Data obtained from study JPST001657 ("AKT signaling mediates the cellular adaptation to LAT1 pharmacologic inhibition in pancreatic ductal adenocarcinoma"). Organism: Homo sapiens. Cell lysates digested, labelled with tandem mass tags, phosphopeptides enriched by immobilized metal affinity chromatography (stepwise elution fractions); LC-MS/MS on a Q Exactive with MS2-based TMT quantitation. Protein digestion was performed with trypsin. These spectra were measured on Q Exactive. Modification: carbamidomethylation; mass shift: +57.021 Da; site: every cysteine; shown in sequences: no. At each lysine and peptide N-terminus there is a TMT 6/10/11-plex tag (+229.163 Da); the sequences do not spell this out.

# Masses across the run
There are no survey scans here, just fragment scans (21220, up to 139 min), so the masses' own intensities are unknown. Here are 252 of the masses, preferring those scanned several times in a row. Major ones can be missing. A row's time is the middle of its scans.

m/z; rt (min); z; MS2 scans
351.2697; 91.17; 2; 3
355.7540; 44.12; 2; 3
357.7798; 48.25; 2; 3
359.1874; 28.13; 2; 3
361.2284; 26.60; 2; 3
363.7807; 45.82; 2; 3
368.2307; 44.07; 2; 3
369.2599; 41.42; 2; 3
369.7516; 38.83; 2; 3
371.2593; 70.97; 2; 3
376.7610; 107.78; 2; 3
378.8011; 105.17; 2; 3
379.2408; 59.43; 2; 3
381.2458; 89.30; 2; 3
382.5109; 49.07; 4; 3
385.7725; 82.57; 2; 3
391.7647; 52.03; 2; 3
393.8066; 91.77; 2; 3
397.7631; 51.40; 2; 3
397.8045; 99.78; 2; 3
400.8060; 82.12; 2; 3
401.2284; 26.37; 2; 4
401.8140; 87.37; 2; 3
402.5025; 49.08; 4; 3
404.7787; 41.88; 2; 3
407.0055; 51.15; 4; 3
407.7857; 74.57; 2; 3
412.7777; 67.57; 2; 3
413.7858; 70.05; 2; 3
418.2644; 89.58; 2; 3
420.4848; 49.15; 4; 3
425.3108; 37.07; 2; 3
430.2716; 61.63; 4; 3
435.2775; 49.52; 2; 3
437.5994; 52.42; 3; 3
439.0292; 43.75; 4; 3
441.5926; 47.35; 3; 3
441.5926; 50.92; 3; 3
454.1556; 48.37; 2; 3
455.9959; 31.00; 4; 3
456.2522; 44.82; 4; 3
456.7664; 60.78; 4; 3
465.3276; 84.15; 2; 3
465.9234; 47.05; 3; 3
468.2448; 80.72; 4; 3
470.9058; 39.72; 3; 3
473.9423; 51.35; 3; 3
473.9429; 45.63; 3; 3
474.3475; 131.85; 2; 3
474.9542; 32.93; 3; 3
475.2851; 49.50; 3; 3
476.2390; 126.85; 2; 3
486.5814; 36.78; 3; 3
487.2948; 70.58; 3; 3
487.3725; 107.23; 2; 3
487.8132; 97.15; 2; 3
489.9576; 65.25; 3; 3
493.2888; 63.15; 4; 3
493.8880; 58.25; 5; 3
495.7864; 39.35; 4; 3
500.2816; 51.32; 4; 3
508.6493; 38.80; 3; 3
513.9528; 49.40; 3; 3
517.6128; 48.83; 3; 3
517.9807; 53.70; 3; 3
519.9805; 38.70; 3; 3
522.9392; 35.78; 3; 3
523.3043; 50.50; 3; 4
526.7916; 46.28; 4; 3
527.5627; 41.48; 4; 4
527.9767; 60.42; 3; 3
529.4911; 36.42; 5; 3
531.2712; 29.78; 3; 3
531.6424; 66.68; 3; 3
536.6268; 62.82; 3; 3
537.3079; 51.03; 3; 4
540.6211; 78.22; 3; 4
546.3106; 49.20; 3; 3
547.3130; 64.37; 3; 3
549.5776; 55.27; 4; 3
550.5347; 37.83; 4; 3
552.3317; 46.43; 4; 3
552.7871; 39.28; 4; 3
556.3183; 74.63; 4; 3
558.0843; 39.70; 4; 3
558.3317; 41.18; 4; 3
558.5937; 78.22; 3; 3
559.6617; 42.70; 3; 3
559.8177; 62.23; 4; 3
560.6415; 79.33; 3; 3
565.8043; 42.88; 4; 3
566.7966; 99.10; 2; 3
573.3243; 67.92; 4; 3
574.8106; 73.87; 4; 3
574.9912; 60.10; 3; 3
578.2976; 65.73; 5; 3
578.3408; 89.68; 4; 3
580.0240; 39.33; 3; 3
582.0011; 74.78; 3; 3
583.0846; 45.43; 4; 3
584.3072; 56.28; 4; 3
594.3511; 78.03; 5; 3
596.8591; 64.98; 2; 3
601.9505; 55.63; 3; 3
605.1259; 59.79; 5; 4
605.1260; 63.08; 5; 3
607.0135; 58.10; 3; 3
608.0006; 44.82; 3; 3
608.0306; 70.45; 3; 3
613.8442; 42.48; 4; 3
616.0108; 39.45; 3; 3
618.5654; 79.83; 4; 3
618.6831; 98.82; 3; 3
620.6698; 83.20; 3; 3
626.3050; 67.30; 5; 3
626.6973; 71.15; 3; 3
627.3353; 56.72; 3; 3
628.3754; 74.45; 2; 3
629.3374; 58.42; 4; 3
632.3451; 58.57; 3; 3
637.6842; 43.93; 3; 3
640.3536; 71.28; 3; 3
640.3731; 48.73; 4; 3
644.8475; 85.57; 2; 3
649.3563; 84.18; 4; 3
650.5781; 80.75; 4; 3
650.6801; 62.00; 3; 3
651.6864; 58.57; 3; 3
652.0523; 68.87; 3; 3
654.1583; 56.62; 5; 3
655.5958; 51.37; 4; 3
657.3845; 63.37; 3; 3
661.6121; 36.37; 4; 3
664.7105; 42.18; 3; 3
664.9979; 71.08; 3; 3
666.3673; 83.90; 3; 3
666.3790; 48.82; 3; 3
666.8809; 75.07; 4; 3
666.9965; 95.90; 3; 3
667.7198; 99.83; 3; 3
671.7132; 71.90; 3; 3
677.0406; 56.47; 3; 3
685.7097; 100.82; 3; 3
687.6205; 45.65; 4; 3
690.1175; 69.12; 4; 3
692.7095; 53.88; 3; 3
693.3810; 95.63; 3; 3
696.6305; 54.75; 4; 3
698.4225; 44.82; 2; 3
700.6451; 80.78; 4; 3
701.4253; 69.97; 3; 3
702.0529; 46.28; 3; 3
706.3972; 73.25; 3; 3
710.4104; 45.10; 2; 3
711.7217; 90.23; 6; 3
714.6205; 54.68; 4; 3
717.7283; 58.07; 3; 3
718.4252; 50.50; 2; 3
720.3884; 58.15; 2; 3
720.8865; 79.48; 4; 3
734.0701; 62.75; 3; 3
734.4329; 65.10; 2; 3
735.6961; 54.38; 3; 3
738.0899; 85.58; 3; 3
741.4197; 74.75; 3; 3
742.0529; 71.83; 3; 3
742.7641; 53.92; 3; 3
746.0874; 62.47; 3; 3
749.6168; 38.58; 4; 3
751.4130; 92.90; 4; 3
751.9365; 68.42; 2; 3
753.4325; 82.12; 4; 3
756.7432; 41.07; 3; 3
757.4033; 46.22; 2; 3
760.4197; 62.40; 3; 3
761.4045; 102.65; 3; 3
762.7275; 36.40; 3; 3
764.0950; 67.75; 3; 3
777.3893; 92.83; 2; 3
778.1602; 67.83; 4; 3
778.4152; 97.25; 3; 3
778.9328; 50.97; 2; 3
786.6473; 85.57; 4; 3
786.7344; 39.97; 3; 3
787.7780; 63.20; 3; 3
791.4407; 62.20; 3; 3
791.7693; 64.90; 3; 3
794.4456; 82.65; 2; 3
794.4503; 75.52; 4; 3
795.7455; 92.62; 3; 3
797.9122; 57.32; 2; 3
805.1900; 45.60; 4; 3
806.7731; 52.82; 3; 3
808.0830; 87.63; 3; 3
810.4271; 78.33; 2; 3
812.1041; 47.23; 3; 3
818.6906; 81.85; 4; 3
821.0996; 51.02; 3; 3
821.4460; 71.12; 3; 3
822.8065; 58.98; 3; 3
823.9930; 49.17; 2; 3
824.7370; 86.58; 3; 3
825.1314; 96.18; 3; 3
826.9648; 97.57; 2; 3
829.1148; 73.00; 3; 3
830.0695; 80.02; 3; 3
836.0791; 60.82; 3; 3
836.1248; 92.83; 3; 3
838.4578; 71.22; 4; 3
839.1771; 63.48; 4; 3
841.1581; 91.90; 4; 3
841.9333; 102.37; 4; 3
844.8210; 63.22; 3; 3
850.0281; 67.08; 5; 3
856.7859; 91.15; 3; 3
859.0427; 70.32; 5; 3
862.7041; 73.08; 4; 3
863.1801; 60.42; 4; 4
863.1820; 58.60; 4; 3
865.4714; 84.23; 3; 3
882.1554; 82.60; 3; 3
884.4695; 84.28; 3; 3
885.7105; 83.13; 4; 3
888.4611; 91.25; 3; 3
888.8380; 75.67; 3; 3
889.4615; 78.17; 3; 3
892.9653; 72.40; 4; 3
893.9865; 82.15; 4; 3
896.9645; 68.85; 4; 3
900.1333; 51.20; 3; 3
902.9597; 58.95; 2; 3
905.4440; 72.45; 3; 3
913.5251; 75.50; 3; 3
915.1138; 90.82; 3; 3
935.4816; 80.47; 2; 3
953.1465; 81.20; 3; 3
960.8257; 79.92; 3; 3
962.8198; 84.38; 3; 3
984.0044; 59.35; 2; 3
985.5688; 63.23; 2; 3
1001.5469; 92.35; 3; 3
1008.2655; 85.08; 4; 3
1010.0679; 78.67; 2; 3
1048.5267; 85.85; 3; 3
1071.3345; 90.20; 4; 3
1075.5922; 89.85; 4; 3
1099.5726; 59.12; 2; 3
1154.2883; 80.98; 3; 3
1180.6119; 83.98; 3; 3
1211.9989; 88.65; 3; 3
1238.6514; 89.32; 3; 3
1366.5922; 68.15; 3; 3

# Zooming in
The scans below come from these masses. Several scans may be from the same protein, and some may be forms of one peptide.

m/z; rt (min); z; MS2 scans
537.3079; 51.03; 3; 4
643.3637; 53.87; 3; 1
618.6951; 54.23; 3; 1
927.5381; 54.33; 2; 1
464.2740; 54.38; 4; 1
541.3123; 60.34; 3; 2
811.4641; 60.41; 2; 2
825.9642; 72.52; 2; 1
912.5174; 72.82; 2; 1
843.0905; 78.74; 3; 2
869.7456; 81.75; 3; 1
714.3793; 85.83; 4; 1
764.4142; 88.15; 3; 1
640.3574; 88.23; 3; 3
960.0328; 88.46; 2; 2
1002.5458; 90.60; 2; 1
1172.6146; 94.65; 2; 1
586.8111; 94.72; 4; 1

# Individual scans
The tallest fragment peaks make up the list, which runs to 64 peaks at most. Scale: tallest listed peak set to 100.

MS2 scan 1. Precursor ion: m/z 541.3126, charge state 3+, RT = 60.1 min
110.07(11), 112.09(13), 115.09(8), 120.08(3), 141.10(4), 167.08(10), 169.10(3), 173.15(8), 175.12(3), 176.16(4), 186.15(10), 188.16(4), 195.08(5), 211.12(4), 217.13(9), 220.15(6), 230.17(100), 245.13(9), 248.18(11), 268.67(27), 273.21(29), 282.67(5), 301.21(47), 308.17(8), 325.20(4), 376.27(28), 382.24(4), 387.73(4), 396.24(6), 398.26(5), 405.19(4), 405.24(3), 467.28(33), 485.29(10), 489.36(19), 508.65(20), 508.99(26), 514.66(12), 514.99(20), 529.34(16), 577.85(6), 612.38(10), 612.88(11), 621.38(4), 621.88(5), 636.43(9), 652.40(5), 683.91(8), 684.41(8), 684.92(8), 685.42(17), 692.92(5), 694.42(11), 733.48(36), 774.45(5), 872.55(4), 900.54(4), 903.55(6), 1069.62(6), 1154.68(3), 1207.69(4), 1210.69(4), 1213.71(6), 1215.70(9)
Fragment annotation: 376.27 y1; 489.36 y2; 636.43 y3; 733.48 y4; 529.34 y7(2+); 301.21 b1; 398.26 b2; 872.55 y5-NH3; 612.38 y9-H3PO4(2+); 467.28 b3-H3PO4; 396.24 b6-H3PO4(2+); 273.21 a1; 508.65 prec-H3PO4(3+); 325.20 int PAR; 112.09 R-NH3 immonium; 120.08 F immonium; 230.17 cleaved tag; 508.99 prec-H3PO4(3+) isotope; 612.88 y9-H3PO4(2+) isotope
Putative IDs:
* APS(+79.97)PARPFLK: 0.99

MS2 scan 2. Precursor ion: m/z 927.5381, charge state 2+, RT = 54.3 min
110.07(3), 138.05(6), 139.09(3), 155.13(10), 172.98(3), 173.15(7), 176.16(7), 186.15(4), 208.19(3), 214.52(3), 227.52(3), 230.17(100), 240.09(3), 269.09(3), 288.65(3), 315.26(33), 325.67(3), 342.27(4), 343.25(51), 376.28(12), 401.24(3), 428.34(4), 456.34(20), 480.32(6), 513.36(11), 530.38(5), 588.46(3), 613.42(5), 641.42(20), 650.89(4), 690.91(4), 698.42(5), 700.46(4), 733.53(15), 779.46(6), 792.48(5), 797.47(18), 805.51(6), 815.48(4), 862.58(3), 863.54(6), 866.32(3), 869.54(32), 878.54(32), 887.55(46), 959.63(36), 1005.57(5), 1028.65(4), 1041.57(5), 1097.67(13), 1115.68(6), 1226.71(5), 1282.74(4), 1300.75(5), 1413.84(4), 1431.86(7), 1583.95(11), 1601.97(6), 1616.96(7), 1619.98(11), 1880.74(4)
Fragment annotation: 376.28 y1; 733.53 y2; 862.58 y3; 959.63 y4; 343.25 b1; 456.34 b2; 513.36 b3; 641.42 b4; 1028.65 y5-H3PO4; 1115.68 y6-H3PO4; 1300.75 y8-H3PO4; 650.89 y8-H3PO4(2+); 1413.84 y9-H3PO4; 797.47 b6-H3PO4; 690.91 b9-H3PO4(2+); 315.26 a1; 428.34 a2; 613.42 a4; 878.54 prec-H3PO4(2+); 230.17 cleaved tag
Putative IDs:
* ILGQSS(+79.97)PEKK: 0.98

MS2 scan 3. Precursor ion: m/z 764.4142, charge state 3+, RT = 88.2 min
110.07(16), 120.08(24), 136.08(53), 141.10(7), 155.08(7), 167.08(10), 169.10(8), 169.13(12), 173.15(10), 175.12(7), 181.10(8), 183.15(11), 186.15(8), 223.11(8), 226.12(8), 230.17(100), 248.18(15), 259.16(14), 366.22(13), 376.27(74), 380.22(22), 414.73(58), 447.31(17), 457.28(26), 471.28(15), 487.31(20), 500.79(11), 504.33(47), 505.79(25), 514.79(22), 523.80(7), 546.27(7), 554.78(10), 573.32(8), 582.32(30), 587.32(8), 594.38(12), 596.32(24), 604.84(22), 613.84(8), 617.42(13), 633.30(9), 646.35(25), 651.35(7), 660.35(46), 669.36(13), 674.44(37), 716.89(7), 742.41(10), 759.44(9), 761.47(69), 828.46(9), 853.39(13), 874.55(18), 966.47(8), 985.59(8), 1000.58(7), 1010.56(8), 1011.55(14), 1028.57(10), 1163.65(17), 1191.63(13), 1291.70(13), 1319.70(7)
Fragment annotation: 376.27 y1; 504.33 y2; 617.42 y3; 674.44 y4; 761.47 y5; 874.55 y6; 259.16 b2(2+); 759.44 b4; 380.22 b4(2+); 487.31 y2-NH3; 985.59 y7-NH3; 742.41 b4-NH3; 828.46 b5-H3PO4; 414.73 b5-H3PO4(2+); 471.28 b6-H3PO4(2+); 1028.57 b7-H3PO4; 514.79 b7-H3PO4(2+); 554.78 b7-H2O(2+); 1191.63 b8-H3PO4; 596.32 b8-H3PO4(2+); 1319.70 b9-H3PO4; 660.35 b9-H3PO4(2+); 716.89 b10-H3PO4(2+); 136.08 Y immonium; 230.17 cleaved tag
Putative IDs:
* MRLES(+79.97)LSYQLSGLQK: 0.99

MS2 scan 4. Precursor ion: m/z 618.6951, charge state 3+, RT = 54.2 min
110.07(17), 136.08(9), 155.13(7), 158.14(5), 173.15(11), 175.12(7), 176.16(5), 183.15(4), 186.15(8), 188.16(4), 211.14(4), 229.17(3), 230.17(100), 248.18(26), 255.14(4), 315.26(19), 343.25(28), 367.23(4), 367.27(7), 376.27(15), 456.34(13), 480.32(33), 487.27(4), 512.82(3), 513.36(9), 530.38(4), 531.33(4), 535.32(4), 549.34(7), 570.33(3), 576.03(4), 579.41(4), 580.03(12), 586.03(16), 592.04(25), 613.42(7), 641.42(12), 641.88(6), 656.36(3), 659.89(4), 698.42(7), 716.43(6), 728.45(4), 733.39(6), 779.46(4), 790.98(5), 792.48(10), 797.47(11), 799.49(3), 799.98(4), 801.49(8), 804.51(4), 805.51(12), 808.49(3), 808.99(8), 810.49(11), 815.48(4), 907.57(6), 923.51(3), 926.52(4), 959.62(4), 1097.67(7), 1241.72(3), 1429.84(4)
The same neutral mass as scan 2, at another charge and at about the same time. Shared peaks include scan 2's b1, b2, b3, b4, y1 and y4.
Fragment annotation: 376.27 y1; 367.27 y2(2+); 959.62 y4; 480.32 y4(2+); 343.25 b1; 456.34 b2; 513.36 b3; 641.42 b4; 728.45 b5; 797.47 b6-H3PO4; 315.26 a1; 613.42 a4; 586.03 prec-H3PO4(3+); 230.17 cleaved tag
Putative IDs:
* ILGQSS(+79.97)PEKK: 0.98

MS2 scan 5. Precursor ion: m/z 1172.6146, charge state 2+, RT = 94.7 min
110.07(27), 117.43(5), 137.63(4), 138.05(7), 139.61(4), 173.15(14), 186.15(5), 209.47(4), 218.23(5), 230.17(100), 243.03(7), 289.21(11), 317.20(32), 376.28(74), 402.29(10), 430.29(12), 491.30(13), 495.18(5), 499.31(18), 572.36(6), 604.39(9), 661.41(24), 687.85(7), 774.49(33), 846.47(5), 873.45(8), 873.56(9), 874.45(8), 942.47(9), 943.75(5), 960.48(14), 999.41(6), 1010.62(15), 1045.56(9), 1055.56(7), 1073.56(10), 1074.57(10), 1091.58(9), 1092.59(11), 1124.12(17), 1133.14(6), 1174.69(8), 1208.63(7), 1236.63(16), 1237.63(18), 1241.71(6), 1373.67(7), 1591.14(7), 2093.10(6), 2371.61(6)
Fragment annotation: 376.28 y1; 491.30 y2; 604.39 y3; 661.41 y4; 774.49 y5; 873.56 y6; 1010.62 y7; 317.20 b1; 430.29 b2; 499.31 b3-H3PO4; 873.45 b7-H3PO4; 960.48 b8-H3PO4; 1073.56 b9-H3PO4; 1236.63 b10-H3PO4; 289.21 a1; 402.29 a2; 110.07 H immonium; 230.17 cleaved tag; 874.45 b7-H3PO4 isotope; 1074.57 b9-H3PO4 isotope; 1237.63 b10-H3PO4 isotope
Putative IDs:
* SLS(+79.97)TSGESLYHVLGLDK: 0.80
* SLST(+79.97)SGESLYHVLGLDK: 0.10
* SLSTS(+79.97)GESLYHVLGLDK: 0.05
Positional isomers that this scan does not fully resolve.

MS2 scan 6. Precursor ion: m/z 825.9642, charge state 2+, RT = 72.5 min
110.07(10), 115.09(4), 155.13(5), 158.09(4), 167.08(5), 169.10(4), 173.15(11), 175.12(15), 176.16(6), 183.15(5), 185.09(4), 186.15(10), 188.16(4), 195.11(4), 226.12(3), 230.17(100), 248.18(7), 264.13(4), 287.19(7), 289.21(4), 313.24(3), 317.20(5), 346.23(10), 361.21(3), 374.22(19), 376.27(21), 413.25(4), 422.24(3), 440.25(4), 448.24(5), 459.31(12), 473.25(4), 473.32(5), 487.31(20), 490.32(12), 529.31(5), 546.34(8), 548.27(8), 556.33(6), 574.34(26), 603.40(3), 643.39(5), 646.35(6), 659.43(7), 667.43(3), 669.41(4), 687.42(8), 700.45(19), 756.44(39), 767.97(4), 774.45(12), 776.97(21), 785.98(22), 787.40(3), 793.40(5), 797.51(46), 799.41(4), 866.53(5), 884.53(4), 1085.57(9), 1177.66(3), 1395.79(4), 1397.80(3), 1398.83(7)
Fragment annotation: 376.27 y1; 490.32 y2; 603.40 y3; 700.45 y4; 797.51 y5; 287.19 b1; 374.22 b2; 487.31 b3; 574.34 b4; 687.42 b5; 866.53 y6-H3PO4; 556.33 b4-H2O; 669.41 b5-H2O; 756.44 b6-H3PO4; 346.23 a2; 459.31 a3; 546.34 a4; 659.43 a5; 776.97 prec-H3PO4(2+); 195.11 int PP; 422.24 int PPLN; 230.17 cleaved tag
Putative IDs:
* GSLSLS(+79.97)PPLNK: 0.99

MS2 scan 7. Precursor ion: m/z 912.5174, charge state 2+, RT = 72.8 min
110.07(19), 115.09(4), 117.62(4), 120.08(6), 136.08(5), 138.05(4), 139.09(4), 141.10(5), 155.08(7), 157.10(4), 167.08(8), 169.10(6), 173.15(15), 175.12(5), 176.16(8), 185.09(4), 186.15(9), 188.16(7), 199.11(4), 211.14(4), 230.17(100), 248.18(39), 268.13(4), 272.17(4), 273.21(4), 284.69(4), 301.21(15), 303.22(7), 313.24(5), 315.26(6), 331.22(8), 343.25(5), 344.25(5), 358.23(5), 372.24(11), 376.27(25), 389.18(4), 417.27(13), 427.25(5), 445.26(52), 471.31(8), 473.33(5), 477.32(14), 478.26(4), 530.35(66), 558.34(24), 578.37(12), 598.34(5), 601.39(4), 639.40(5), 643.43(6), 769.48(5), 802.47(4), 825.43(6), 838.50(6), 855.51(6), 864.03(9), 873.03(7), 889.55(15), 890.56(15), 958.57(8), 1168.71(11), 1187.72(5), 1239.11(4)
Fragment annotation: 376.27 y1; 477.32 y2; 578.37 y3; 889.55 y6; 331.22 b1; 445.26 b2; 558.34 b3; 958.57 y7-H3PO4; 1168.71 y9-H3PO4; 427.25 b2-H2O; 303.22 a1; 417.27 a2; 530.35 a3; 230.17 cleaved tag; 890.56 y6 isotope
Putative IDs:
* TNIPLS(+79.97)PTLTTK: 0.95

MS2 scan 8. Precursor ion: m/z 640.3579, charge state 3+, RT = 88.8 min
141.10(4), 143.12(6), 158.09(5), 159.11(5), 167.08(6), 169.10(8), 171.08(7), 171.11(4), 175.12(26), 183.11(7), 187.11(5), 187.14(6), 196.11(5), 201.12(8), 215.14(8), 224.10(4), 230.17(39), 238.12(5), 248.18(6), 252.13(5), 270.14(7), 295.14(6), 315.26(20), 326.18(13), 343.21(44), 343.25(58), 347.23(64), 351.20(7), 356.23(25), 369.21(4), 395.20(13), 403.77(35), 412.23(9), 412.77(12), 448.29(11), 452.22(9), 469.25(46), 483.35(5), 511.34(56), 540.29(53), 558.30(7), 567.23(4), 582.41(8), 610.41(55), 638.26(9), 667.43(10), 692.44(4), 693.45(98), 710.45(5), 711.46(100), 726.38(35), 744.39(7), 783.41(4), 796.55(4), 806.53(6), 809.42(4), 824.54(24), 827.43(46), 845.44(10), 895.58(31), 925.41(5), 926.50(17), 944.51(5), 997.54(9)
Fragment annotation: 175.12 y1; 343.21 y3; 567.23 y5; 638.26 y6; 925.41 y9; 343.25 b1; 511.34 b3; 610.41 b4; 711.46 b5; 824.54 b6; 895.58 b7; 158.09 y1-NH3; 326.18 y3-NH3; 412.23 y4-H3PO4; 469.25 y5-H3PO4; 540.29 y6-H3PO4; 726.38 y8-H3PO4; 827.43 y9-H3PO4; 926.50 y10-H3PO4; 997.54 y11-H3PO4; 693.45 b5-H2O; 806.53 b6-H2O; 315.26 a1; 483.35 a3; 582.41 a4; 796.55 a6; 141.10 int PA-CO; 143.12 int AV-CO; 159.11 int SV-CO; 169.10 int PA; 171.11 int AV; 183.11 int VT-H2O; 187.11 int SV; 187.14 int TL-CO; 201.12 int VT; 215.14 int TL; 369.21 int PAVT; 230.17 cleaved tag
Putative IDs:
* IPAVTLAVTSVAGS(+79.97)PAR: 0.99

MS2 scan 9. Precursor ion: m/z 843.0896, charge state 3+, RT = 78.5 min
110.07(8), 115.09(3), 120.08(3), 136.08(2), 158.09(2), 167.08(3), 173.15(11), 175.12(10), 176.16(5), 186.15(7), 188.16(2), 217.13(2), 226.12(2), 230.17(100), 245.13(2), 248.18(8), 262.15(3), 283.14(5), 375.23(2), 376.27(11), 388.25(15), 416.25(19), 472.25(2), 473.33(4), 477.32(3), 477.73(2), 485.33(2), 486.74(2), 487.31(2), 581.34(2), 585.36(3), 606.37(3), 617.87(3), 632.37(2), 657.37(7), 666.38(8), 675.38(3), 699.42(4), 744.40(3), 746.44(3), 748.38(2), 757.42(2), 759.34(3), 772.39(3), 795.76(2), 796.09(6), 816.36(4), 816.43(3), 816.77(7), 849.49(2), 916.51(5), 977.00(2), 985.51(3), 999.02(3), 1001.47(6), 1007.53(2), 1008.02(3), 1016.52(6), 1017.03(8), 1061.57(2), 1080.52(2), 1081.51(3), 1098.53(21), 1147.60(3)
Fragment annotation: 175.12 y1; 262.15 y2; 375.23 y3; 657.37 y6; 744.40 y7; 1001.47 y9; 1098.53 y10; 416.25 b1; 581.34 b6(2+); 158.09 y1-NH3; 245.13 y2-NH3; 472.25 y4-NH3; 1080.52 y10-H2O; 1081.51 y10-NH3; 1007.53 y17-H3PO4(2+); 666.38 b8-H3PO4(2+); 388.25 a1; 632.37 a3; 283.14 int PAN; 746.44 int PFSGK; 120.08 F immonium; 230.17 cleaved tag; 1008.02 y17-H3PO4(2+) isotope
Putative IDs:
* WPFSGKTS(+79.97)PPCSPANLSR: 0.95

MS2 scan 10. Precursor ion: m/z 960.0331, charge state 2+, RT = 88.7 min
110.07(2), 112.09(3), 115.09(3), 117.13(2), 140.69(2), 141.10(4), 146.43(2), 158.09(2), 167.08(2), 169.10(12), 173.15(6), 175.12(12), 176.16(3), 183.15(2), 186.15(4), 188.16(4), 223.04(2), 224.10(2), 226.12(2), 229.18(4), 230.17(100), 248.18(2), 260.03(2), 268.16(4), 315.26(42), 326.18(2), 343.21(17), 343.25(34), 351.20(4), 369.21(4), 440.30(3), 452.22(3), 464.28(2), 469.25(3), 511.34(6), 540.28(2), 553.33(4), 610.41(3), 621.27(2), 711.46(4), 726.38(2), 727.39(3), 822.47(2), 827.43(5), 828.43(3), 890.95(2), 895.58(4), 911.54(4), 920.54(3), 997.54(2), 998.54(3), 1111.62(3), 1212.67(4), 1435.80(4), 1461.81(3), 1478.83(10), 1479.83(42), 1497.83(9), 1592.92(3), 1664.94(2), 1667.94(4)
The same neutral mass as scan 8, in a different charge state and at about the same time. The peaks in common include that scan's b1, b3, b4, b5, b7, y1 and y3.
Fragment annotation: 175.12 y1; 343.21 y3; 343.25 b1; 440.30 b2; 511.34 b3; 610.41 b4; 711.46 b5; 895.58 b7; 158.09 y1-NH3; 326.18 y3-NH3; 469.25 y5-H3PO4; 540.28 y6-H3PO4; 726.38 y8-H3PO4; 827.43 y9-H3PO4; 997.54 y11-H3PO4; 1478.83 y16-H3PO4; 315.26 a1; 268.16 int PAV; 369.21 int PAVT; 553.33 int PAVTLA; 112.09 R-NH3 immonium; 230.17 cleaved tag
Putative IDs:
* IPAVTLAVTSVAGS(+79.97)PAR: 0.98

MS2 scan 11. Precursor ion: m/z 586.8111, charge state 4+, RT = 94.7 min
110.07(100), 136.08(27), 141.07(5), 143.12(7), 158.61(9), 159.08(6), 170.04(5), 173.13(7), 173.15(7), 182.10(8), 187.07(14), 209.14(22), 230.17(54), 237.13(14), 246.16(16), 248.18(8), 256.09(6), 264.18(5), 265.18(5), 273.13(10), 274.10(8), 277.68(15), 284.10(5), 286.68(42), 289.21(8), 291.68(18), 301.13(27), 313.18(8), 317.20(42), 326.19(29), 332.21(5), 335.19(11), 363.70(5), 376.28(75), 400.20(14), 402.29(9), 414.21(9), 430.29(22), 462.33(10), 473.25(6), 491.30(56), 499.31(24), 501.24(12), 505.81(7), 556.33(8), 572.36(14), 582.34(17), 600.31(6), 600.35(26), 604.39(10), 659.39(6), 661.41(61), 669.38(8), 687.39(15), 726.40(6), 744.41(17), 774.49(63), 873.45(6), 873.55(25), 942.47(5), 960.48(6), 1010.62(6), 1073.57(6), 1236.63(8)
Fragment annotation: 376.28 y1; 491.30 y2; 604.39 y3; 661.41 y4; 774.49 y5; 873.55 y6; 1010.62 y7; 505.81 y7(2+); 317.20 b1; 430.29 b2; 499.31 b3-H3PO4; 600.35 b4-H3PO4; 744.41 b6-H3PO4; 873.45 b7-H3PO4; 960.48 b8-H3PO4; 1073.57 b9-H3PO4; 1236.63 b10-H3PO4; 289.21 a1; 402.29 a2; 159.08 int GE-CO; 187.07 int GE; 209.14 int HV-CO; 237.13 int HV; 256.09 int SGE-H2O; 273.13 int YH-CO; 274.10 int SGE; 301.13 int YH; 400.20 int YHV; 414.21 int LYH; 501.24 int SLYH; 110.07 H immonium; 136.08 Y immonium; 230.17 cleaved tag
Putative IDs:
* SLS(+79.97)TSGESLYHVLGLDK: 0.65
* SLSTS(+79.97)GESLYHVLGLDK: 0.10
* SLST(+79.97)SGESLYHVLGLDK: 0.10
* SLSTSGES(+79.97)LYHVLGLDK: 0.10
Positional isomers that this scan does not fully resolve.

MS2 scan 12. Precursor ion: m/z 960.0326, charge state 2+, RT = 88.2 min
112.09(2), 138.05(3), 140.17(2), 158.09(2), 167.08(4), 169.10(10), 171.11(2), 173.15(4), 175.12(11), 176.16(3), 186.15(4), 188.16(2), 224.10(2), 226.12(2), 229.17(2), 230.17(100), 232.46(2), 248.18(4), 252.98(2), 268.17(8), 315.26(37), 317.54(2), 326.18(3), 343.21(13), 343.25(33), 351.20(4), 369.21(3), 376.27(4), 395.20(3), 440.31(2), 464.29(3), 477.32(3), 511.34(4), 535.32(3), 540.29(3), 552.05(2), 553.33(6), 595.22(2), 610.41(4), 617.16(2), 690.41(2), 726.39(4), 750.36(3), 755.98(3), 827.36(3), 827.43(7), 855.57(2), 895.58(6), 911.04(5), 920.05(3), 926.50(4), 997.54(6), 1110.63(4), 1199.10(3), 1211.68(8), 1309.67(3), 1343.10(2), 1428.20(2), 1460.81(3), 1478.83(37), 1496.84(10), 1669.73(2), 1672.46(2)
Same precursor as scan 10. Shared peaks include scan 10's b1, b2, b3, b4, b7, y1 and y3.
Fragment annotation: 175.12 y1; 343.21 y3; 343.25 b1; 440.31 b2; 511.34 b3; 610.41 b4; 895.58 b7; 158.09 y1-NH3; 326.18 y3-NH3; 540.29 y6-H3PO4; 726.39 y8-H3PO4; 827.43 y9-H3PO4; 926.50 y10-H3PO4; 997.54 y11-H3PO4; 1110.63 y12-H3PO4; 1211.68 y13-H3PO4; 1478.83 y16-H3PO4; 315.26 a1; 911.04 prec-H3PO4(2+); 169.10 int PA; 171.11 int AV; 268.17 int PAV; 369.21 int PAVT; 553.33 int PAVTLA; 112.09 R-NH3 immonium; 230.17 cleaved tag
Putative IDs:
* IPAVTLAVTSVAGS(+79.97)PAR: 0.95

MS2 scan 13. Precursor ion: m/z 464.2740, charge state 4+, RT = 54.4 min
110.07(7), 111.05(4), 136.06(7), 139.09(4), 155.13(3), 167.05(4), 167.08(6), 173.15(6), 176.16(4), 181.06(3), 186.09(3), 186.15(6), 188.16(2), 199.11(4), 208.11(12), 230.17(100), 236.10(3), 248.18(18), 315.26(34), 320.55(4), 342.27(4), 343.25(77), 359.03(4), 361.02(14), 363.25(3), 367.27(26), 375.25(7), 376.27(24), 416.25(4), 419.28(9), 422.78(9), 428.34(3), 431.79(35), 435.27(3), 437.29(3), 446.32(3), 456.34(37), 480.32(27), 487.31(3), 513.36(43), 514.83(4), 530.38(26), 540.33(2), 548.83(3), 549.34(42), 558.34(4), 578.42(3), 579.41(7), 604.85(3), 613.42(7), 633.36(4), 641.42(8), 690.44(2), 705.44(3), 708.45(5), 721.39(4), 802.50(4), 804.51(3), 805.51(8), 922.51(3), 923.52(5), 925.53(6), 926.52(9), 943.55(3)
Same neutral mass as scan 4, at another charge and at about the same time. Shared peaks include scan 4's b1, b2, b3, b4, y1, y2(2+) and y4(2+).
Fragment annotation: 376.27 y1; 367.27 y2(2+); 431.79 y3(2+); 480.32 y4(2+); 320.55 y4(3+); 343.25 b1; 456.34 b2; 513.36 b3; 641.42 b4; 422.78 y3-H2O(2+); 514.83 y5-H3PO4(2+); 558.34 y6-H3PO4(2+); 315.26 a1; 428.34 a2; 613.42 a4; 186.09 int GQ; 487.31 int EK; 230.17 cleaved tag
Putative IDs:
* ILGQSS(+79.97)PEKK: 0.95

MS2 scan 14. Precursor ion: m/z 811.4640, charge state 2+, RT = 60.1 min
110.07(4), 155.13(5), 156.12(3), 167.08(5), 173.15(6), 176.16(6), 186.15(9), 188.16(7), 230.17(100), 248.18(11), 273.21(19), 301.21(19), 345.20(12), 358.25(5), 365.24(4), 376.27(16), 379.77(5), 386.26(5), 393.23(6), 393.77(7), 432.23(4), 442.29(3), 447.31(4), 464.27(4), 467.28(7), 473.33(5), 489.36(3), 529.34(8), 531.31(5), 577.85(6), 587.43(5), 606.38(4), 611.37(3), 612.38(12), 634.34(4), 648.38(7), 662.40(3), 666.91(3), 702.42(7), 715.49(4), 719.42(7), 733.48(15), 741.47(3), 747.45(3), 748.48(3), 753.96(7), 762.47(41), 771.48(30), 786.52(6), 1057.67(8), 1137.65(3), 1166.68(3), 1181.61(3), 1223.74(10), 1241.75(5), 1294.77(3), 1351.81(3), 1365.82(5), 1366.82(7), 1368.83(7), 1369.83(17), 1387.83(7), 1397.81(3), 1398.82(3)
Same neutral mass as scan 1, at another charge and at about the same time. Shared peaks include scan 1's b1, y1, y2, y4 and y7(2+).
Fragment annotation: 376.27 y1; 489.36 y2; 733.48 y4; 1057.67 y7; 529.34 y7(2+); 301.21 b1; 1223.74 y9-H3PO4; 612.38 y9-H3PO4(2+); 467.28 b3-H3PO4; 273.21 a1; 762.47 prec-H3PO4(2+); 230.17 cleaved tag
Putative IDs:
* APS(+79.97)PARPFLK: 0.99

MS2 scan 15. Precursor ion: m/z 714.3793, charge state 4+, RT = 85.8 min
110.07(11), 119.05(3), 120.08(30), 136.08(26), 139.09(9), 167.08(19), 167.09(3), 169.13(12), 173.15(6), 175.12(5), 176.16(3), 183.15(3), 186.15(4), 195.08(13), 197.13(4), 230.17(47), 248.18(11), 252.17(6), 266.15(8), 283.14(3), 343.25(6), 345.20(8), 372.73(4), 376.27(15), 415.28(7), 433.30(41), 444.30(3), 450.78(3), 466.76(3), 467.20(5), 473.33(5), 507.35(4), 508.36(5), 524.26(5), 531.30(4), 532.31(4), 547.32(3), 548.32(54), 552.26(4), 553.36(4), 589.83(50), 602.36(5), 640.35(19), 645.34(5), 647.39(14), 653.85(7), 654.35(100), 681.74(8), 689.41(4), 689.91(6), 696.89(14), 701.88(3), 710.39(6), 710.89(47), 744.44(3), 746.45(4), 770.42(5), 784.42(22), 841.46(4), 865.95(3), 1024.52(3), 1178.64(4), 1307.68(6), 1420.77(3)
Fragment annotation: 376.27 y1; 433.30 y2; 345.20 b1; 450.78 b4(2+); 532.31 b5(2+); 1178.64 b6; 589.83 b6(2+); 1307.68 b7; 654.35 b7(2+); 1420.77 b8; 710.89 b8(2+); 784.42 b9(2+); 865.95 b10(2+); 645.34 b7-H2O(2+); 701.88 b8-H2O(2+); 169.13 int PV-CO; 197.13 int PV; 120.08 F immonium; 136.08 Y immonium; 230.17 cleaved tag
Putative IDs:
* DKPTYDEIFYTLS(+79.97)PVNGK: 0.85
* DKPTYDEIFYT(+79.97)LSPVNGK: 0.10
Positional isomers that this scan does not fully resolve.

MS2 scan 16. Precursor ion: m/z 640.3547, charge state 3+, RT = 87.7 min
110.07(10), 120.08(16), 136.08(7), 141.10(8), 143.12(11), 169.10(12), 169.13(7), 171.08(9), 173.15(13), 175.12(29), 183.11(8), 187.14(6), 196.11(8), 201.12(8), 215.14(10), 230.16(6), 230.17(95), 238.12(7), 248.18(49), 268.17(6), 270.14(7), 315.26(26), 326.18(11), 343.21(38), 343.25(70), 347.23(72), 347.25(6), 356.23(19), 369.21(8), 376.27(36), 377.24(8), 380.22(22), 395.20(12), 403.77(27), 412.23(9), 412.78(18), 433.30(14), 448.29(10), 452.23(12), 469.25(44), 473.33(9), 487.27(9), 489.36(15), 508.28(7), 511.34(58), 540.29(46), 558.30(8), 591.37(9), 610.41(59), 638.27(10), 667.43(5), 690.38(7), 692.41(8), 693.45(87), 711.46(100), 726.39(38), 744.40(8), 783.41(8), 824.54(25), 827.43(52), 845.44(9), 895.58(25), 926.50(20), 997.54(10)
Same neutral mass as scan 12, at another charge. The peaks in common include scan 12's b1, b3, b4, b7, y1 and y3.
Fragment annotation: 175.12 y1; 343.21 y3; 638.27 y6; 343.25 b1; 511.34 b3; 610.41 b4; 711.46 b5; 824.54 b6; 895.58 b7; 326.18 y3-NH3; 412.23 y4-H3PO4; 469.25 y5-H3PO4; 540.29 y6-H3PO4; 726.39 y8-H3PO4; 827.43 y9-H3PO4; 926.50 y10-H3PO4; 997.54 y11-H3PO4; 693.45 b5-H2O; 315.26 a1; 141.10 int PA-CO; 169.10 int PA; 183.11 int VT-H2O; 187.14 int TL-CO; 201.12 int VT; 215.14 int TL; 268.17 int PAV; 369.21 int PAVT; 230.17 cleaved tag
Putative IDs:
* IPAVTLAVTSVAGS(+79.97)PAR: 0.99

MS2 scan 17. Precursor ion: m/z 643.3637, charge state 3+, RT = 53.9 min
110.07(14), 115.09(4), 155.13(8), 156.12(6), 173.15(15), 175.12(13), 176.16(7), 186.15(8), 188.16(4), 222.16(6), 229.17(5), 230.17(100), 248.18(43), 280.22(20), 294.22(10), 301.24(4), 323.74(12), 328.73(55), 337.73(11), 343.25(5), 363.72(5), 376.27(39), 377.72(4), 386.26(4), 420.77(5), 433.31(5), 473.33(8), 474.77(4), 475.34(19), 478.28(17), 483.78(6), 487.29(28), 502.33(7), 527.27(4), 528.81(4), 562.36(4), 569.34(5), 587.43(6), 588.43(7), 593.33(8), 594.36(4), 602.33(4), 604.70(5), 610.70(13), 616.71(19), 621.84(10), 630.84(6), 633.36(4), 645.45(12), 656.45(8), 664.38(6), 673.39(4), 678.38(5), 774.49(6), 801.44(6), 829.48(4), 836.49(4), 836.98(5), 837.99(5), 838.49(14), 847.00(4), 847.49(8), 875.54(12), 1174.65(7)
Fragment annotation: 376.27 y1; 475.34 y2; 588.43 y3; 645.45 y4; 774.49 y5; 875.54 y6; 1174.65 y9; 587.43 b1; 294.22 b1(2+); 377.72 b2(2+); 527.27 b5(2+); 656.45 b2-H3PO4; 328.73 b2-H3PO4(2+); 420.77 b4-H3PO4(2+); 478.28 b5-H3PO4(2+); 528.81 b6-H3PO4(2+); 593.33 b7-H3PO4(2+); 621.84 b8-H3PO4(2+); 678.38 b9-H3PO4(2+); 610.70 prec-H3PO4(3+); 230.17 cleaved tag
Putative IDs:
* KS(+79.97)PSDTEGLVK: 0.99

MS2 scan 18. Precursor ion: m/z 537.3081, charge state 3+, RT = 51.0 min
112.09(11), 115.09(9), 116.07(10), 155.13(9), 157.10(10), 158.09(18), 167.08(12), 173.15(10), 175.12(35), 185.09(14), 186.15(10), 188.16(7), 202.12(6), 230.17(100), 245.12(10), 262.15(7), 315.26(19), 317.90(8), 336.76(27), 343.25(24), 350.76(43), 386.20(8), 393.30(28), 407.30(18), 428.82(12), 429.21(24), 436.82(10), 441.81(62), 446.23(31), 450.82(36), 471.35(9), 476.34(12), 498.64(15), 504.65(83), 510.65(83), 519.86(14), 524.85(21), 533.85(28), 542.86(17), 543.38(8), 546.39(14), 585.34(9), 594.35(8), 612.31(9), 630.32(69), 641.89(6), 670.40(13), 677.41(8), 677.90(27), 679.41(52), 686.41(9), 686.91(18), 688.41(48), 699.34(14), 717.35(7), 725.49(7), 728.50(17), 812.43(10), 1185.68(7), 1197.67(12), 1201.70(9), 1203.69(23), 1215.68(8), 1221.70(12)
Fragment annotation: 175.12 y1; 262.15 y2; 446.23 y4; 630.32 y6; 343.25 b1; 350.76 b2(2+); 407.30 b3(2+); 158.09 y1-NH3; 245.12 y2-NH3; 429.21 y4-NH3; 612.31 y6-H2O; 699.34 y7-H3PO4; 812.43 y8-H3PO4; 585.34 y9-H3PO4(2+); 441.81 b4-H3PO4(2+); 533.85 b6-H3PO4(2+); 315.26 a1; 504.65 prec-H3PO4(3+); 112.09 R-NH3 immonium; 230.17 cleaved tag
Putative IDs:
* LKLS(+79.97)PSPSSR: 0.99

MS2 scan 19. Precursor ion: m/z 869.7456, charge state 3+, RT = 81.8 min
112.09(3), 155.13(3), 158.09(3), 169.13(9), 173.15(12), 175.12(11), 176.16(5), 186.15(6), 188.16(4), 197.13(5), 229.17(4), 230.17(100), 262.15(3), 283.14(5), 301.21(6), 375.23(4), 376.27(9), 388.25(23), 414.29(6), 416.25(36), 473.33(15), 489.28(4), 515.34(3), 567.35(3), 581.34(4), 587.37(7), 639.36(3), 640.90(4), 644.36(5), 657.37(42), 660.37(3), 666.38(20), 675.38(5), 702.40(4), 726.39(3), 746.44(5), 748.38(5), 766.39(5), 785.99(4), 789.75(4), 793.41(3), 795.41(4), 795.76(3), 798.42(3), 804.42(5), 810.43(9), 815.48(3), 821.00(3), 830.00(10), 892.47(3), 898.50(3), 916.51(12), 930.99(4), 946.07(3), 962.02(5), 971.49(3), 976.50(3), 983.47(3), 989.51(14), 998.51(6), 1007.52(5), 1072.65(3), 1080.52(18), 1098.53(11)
Compared with scan 9, this peptide measures about 79.97 Da heavier. Recurring here: scan 9's b1, b6(2+), y1, y2, y3 and y6.
Fragment annotation: 175.12 y1; 262.15 y2; 375.23 y3; 489.28 y4; 657.37 y6; 416.25 b1; 660.37 b3; 804.42 b5; 581.34 b6(2+); 158.09 y1-NH3; 639.36 y6-H2O; 726.39 y7-H3PO4; 983.47 y9-H3PO4; 1080.52 y10-H3PO4; 666.38 b8-H3PO4(2+); 388.25 a1; 283.14 int PAN; 746.44 int PFSGK; 112.09 R-NH3 immonium; 230.17 cleaved tag
Putative IDs:
* WPFSGKTS(+79.97)PPCS(+79.97)PANLSR: 0.90
* WPFSGKT(+79.97)SPPCS(+79.97)PANLSR: 0.10
Positional isomers that this scan does not fully resolve.

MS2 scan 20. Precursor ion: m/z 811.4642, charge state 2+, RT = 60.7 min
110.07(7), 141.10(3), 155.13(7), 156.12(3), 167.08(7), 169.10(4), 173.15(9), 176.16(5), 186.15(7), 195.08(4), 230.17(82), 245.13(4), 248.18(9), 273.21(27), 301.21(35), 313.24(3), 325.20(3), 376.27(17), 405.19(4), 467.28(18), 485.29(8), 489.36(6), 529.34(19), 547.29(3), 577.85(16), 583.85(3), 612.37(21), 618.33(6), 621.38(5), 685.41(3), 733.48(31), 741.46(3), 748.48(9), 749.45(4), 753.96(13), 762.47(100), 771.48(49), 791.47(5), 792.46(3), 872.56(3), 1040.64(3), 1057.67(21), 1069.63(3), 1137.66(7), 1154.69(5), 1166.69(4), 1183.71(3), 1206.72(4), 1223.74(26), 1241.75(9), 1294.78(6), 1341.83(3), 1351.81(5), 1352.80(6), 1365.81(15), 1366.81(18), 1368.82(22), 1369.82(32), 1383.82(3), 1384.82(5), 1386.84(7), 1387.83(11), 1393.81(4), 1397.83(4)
The same precursor as scan 14. Recurring here: that scan's b1, y1, y2, y4, y7 and y7(2+).
Fragment annotation: 376.27 y1; 489.36 y2; 733.48 y4; 1057.67 y7; 529.34 y7(2+); 301.21 b1; 872.56 y5-NH3; 1040.64 y7-NH3; 1223.74 y9-H3PO4; 612.37 y9-H3PO4(2+); 467.28 b3-H3PO4; 791.47 b6-H3PO4; 273.21 a1; 762.47 prec-H3PO4(2+); 141.10 int PA-CO; 169.10 int PA; 245.13 int PF; 325.20 int PAR; 230.17 cleaved tag
Putative IDs:
* APS(+79.97)PARPFLK: 0.99

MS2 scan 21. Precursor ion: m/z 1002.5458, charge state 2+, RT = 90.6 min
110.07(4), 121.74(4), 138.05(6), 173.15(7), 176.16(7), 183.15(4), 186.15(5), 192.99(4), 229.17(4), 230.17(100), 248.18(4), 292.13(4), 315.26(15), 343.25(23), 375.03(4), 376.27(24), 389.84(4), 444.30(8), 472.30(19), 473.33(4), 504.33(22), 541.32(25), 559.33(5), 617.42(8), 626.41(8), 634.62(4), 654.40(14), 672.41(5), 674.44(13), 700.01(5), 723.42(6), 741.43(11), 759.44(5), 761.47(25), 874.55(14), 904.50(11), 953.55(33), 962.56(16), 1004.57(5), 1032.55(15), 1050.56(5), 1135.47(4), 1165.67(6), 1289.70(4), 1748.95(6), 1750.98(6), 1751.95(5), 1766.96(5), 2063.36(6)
Against scan 3, the neutral mass is about 287.14 Da lighter. Shared peaks include that scan's y1, y2, y3, y4, y5 and y6. Moved by the same mass: that scan's b4 to 472.30 (b2 here).
Fragment annotation: 376.27 y1; 504.33 y2; 617.42 y3; 674.44 y4; 761.47 y5; 874.55 y6; 1165.67 y8; 343.25 b1; 472.30 b2; 559.33 b3; 672.41 b4; 541.32 b3-H2O; 654.40 b4-H2O; 741.43 b5-H3PO4; 904.50 b6-H3PO4; 1032.55 b7-H3PO4; 1289.70 b10-H3PO4; 315.26 a1; 444.30 a2; 953.55 prec-H3PO4(2+); 292.13 int YQ; 230.17 cleaved tag
Putative IDs:
* LESLS(+79.97)YQLSGLQK: 0.98

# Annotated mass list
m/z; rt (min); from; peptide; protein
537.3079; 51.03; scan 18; LKLS(+79.97)PSPSSR; LMNB2 (or a close relative)
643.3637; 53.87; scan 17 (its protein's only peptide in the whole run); KS(+79.97)PSDTEGLVK; MPZL1 (rests on one peptide)
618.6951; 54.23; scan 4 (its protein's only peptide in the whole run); ILGQSS(+79.97)PEKK; ARID4A (rests on one peptide)
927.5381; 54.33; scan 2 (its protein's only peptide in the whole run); ILGQSS(+79.97)PEKK; ARID4A (rests on one peptide)
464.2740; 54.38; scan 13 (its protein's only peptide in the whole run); ILGQSS(+79.97)PEKK; ARID4A (rests on one peptide)
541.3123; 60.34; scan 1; APS(+79.97)PARPFLK; MTCL1
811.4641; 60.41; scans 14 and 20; APS(+79.97)PARPFLK; MTCL1
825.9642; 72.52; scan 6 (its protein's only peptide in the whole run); GSLSLS(+79.97)PPLNK; IFT22 (rests on one peptide)
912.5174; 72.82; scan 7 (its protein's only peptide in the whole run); TNIPLS(+79.97)PTLTTK; MBD5 (rests on one peptide)
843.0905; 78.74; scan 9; WPFSGKTS(+79.97)PPCSPANLSR; PCYT1A
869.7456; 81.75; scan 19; WPFSGKTS(+79.97)PPCS(+79.97)PANLSR (site uncertain); PCYT1A
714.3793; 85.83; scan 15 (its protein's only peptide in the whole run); DKPTYDEIFYTLS(+79.97)PVNGK (site uncertain); EHD1 (rests on one peptide)
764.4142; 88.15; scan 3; MRLES(+79.97)LSYQLSGLQK; LMNB2
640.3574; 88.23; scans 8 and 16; IPAVTLAVTSVAGS(+79.97)PAR; MTCL1
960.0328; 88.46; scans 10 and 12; IPAVTLAVTSVAGS(+79.97)PAR; MTCL1
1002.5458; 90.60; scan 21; LESLS(+79.97)YQLSGLQK; LMNB2
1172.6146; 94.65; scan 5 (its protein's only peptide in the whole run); SLS(+79.97)TSGESLYHVLGLDK (site uncertain); DNAJC5 (rests on one peptide)
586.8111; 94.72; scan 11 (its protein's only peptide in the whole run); SLS(+79.97)TSGESLYHVLGLDK (site uncertain); DNAJC5 (rests on one peptide)

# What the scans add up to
- Scans 1, 8, 10, 12, 14, 16 and 20: 2 peptides of Microtubule cross-linking factor 1 (MTCL1, Q9Y4B5). These scans cover residues 41-50 and 183-199 of its 1905 residues.
- Scans 3, 18 and 21: 3 peptides of Lamin-B2 (LMNB2, Q03252). These scans cover residues 312-326 and 402-411 of its 620 residues. 1 of the peptides could also come from a close relative.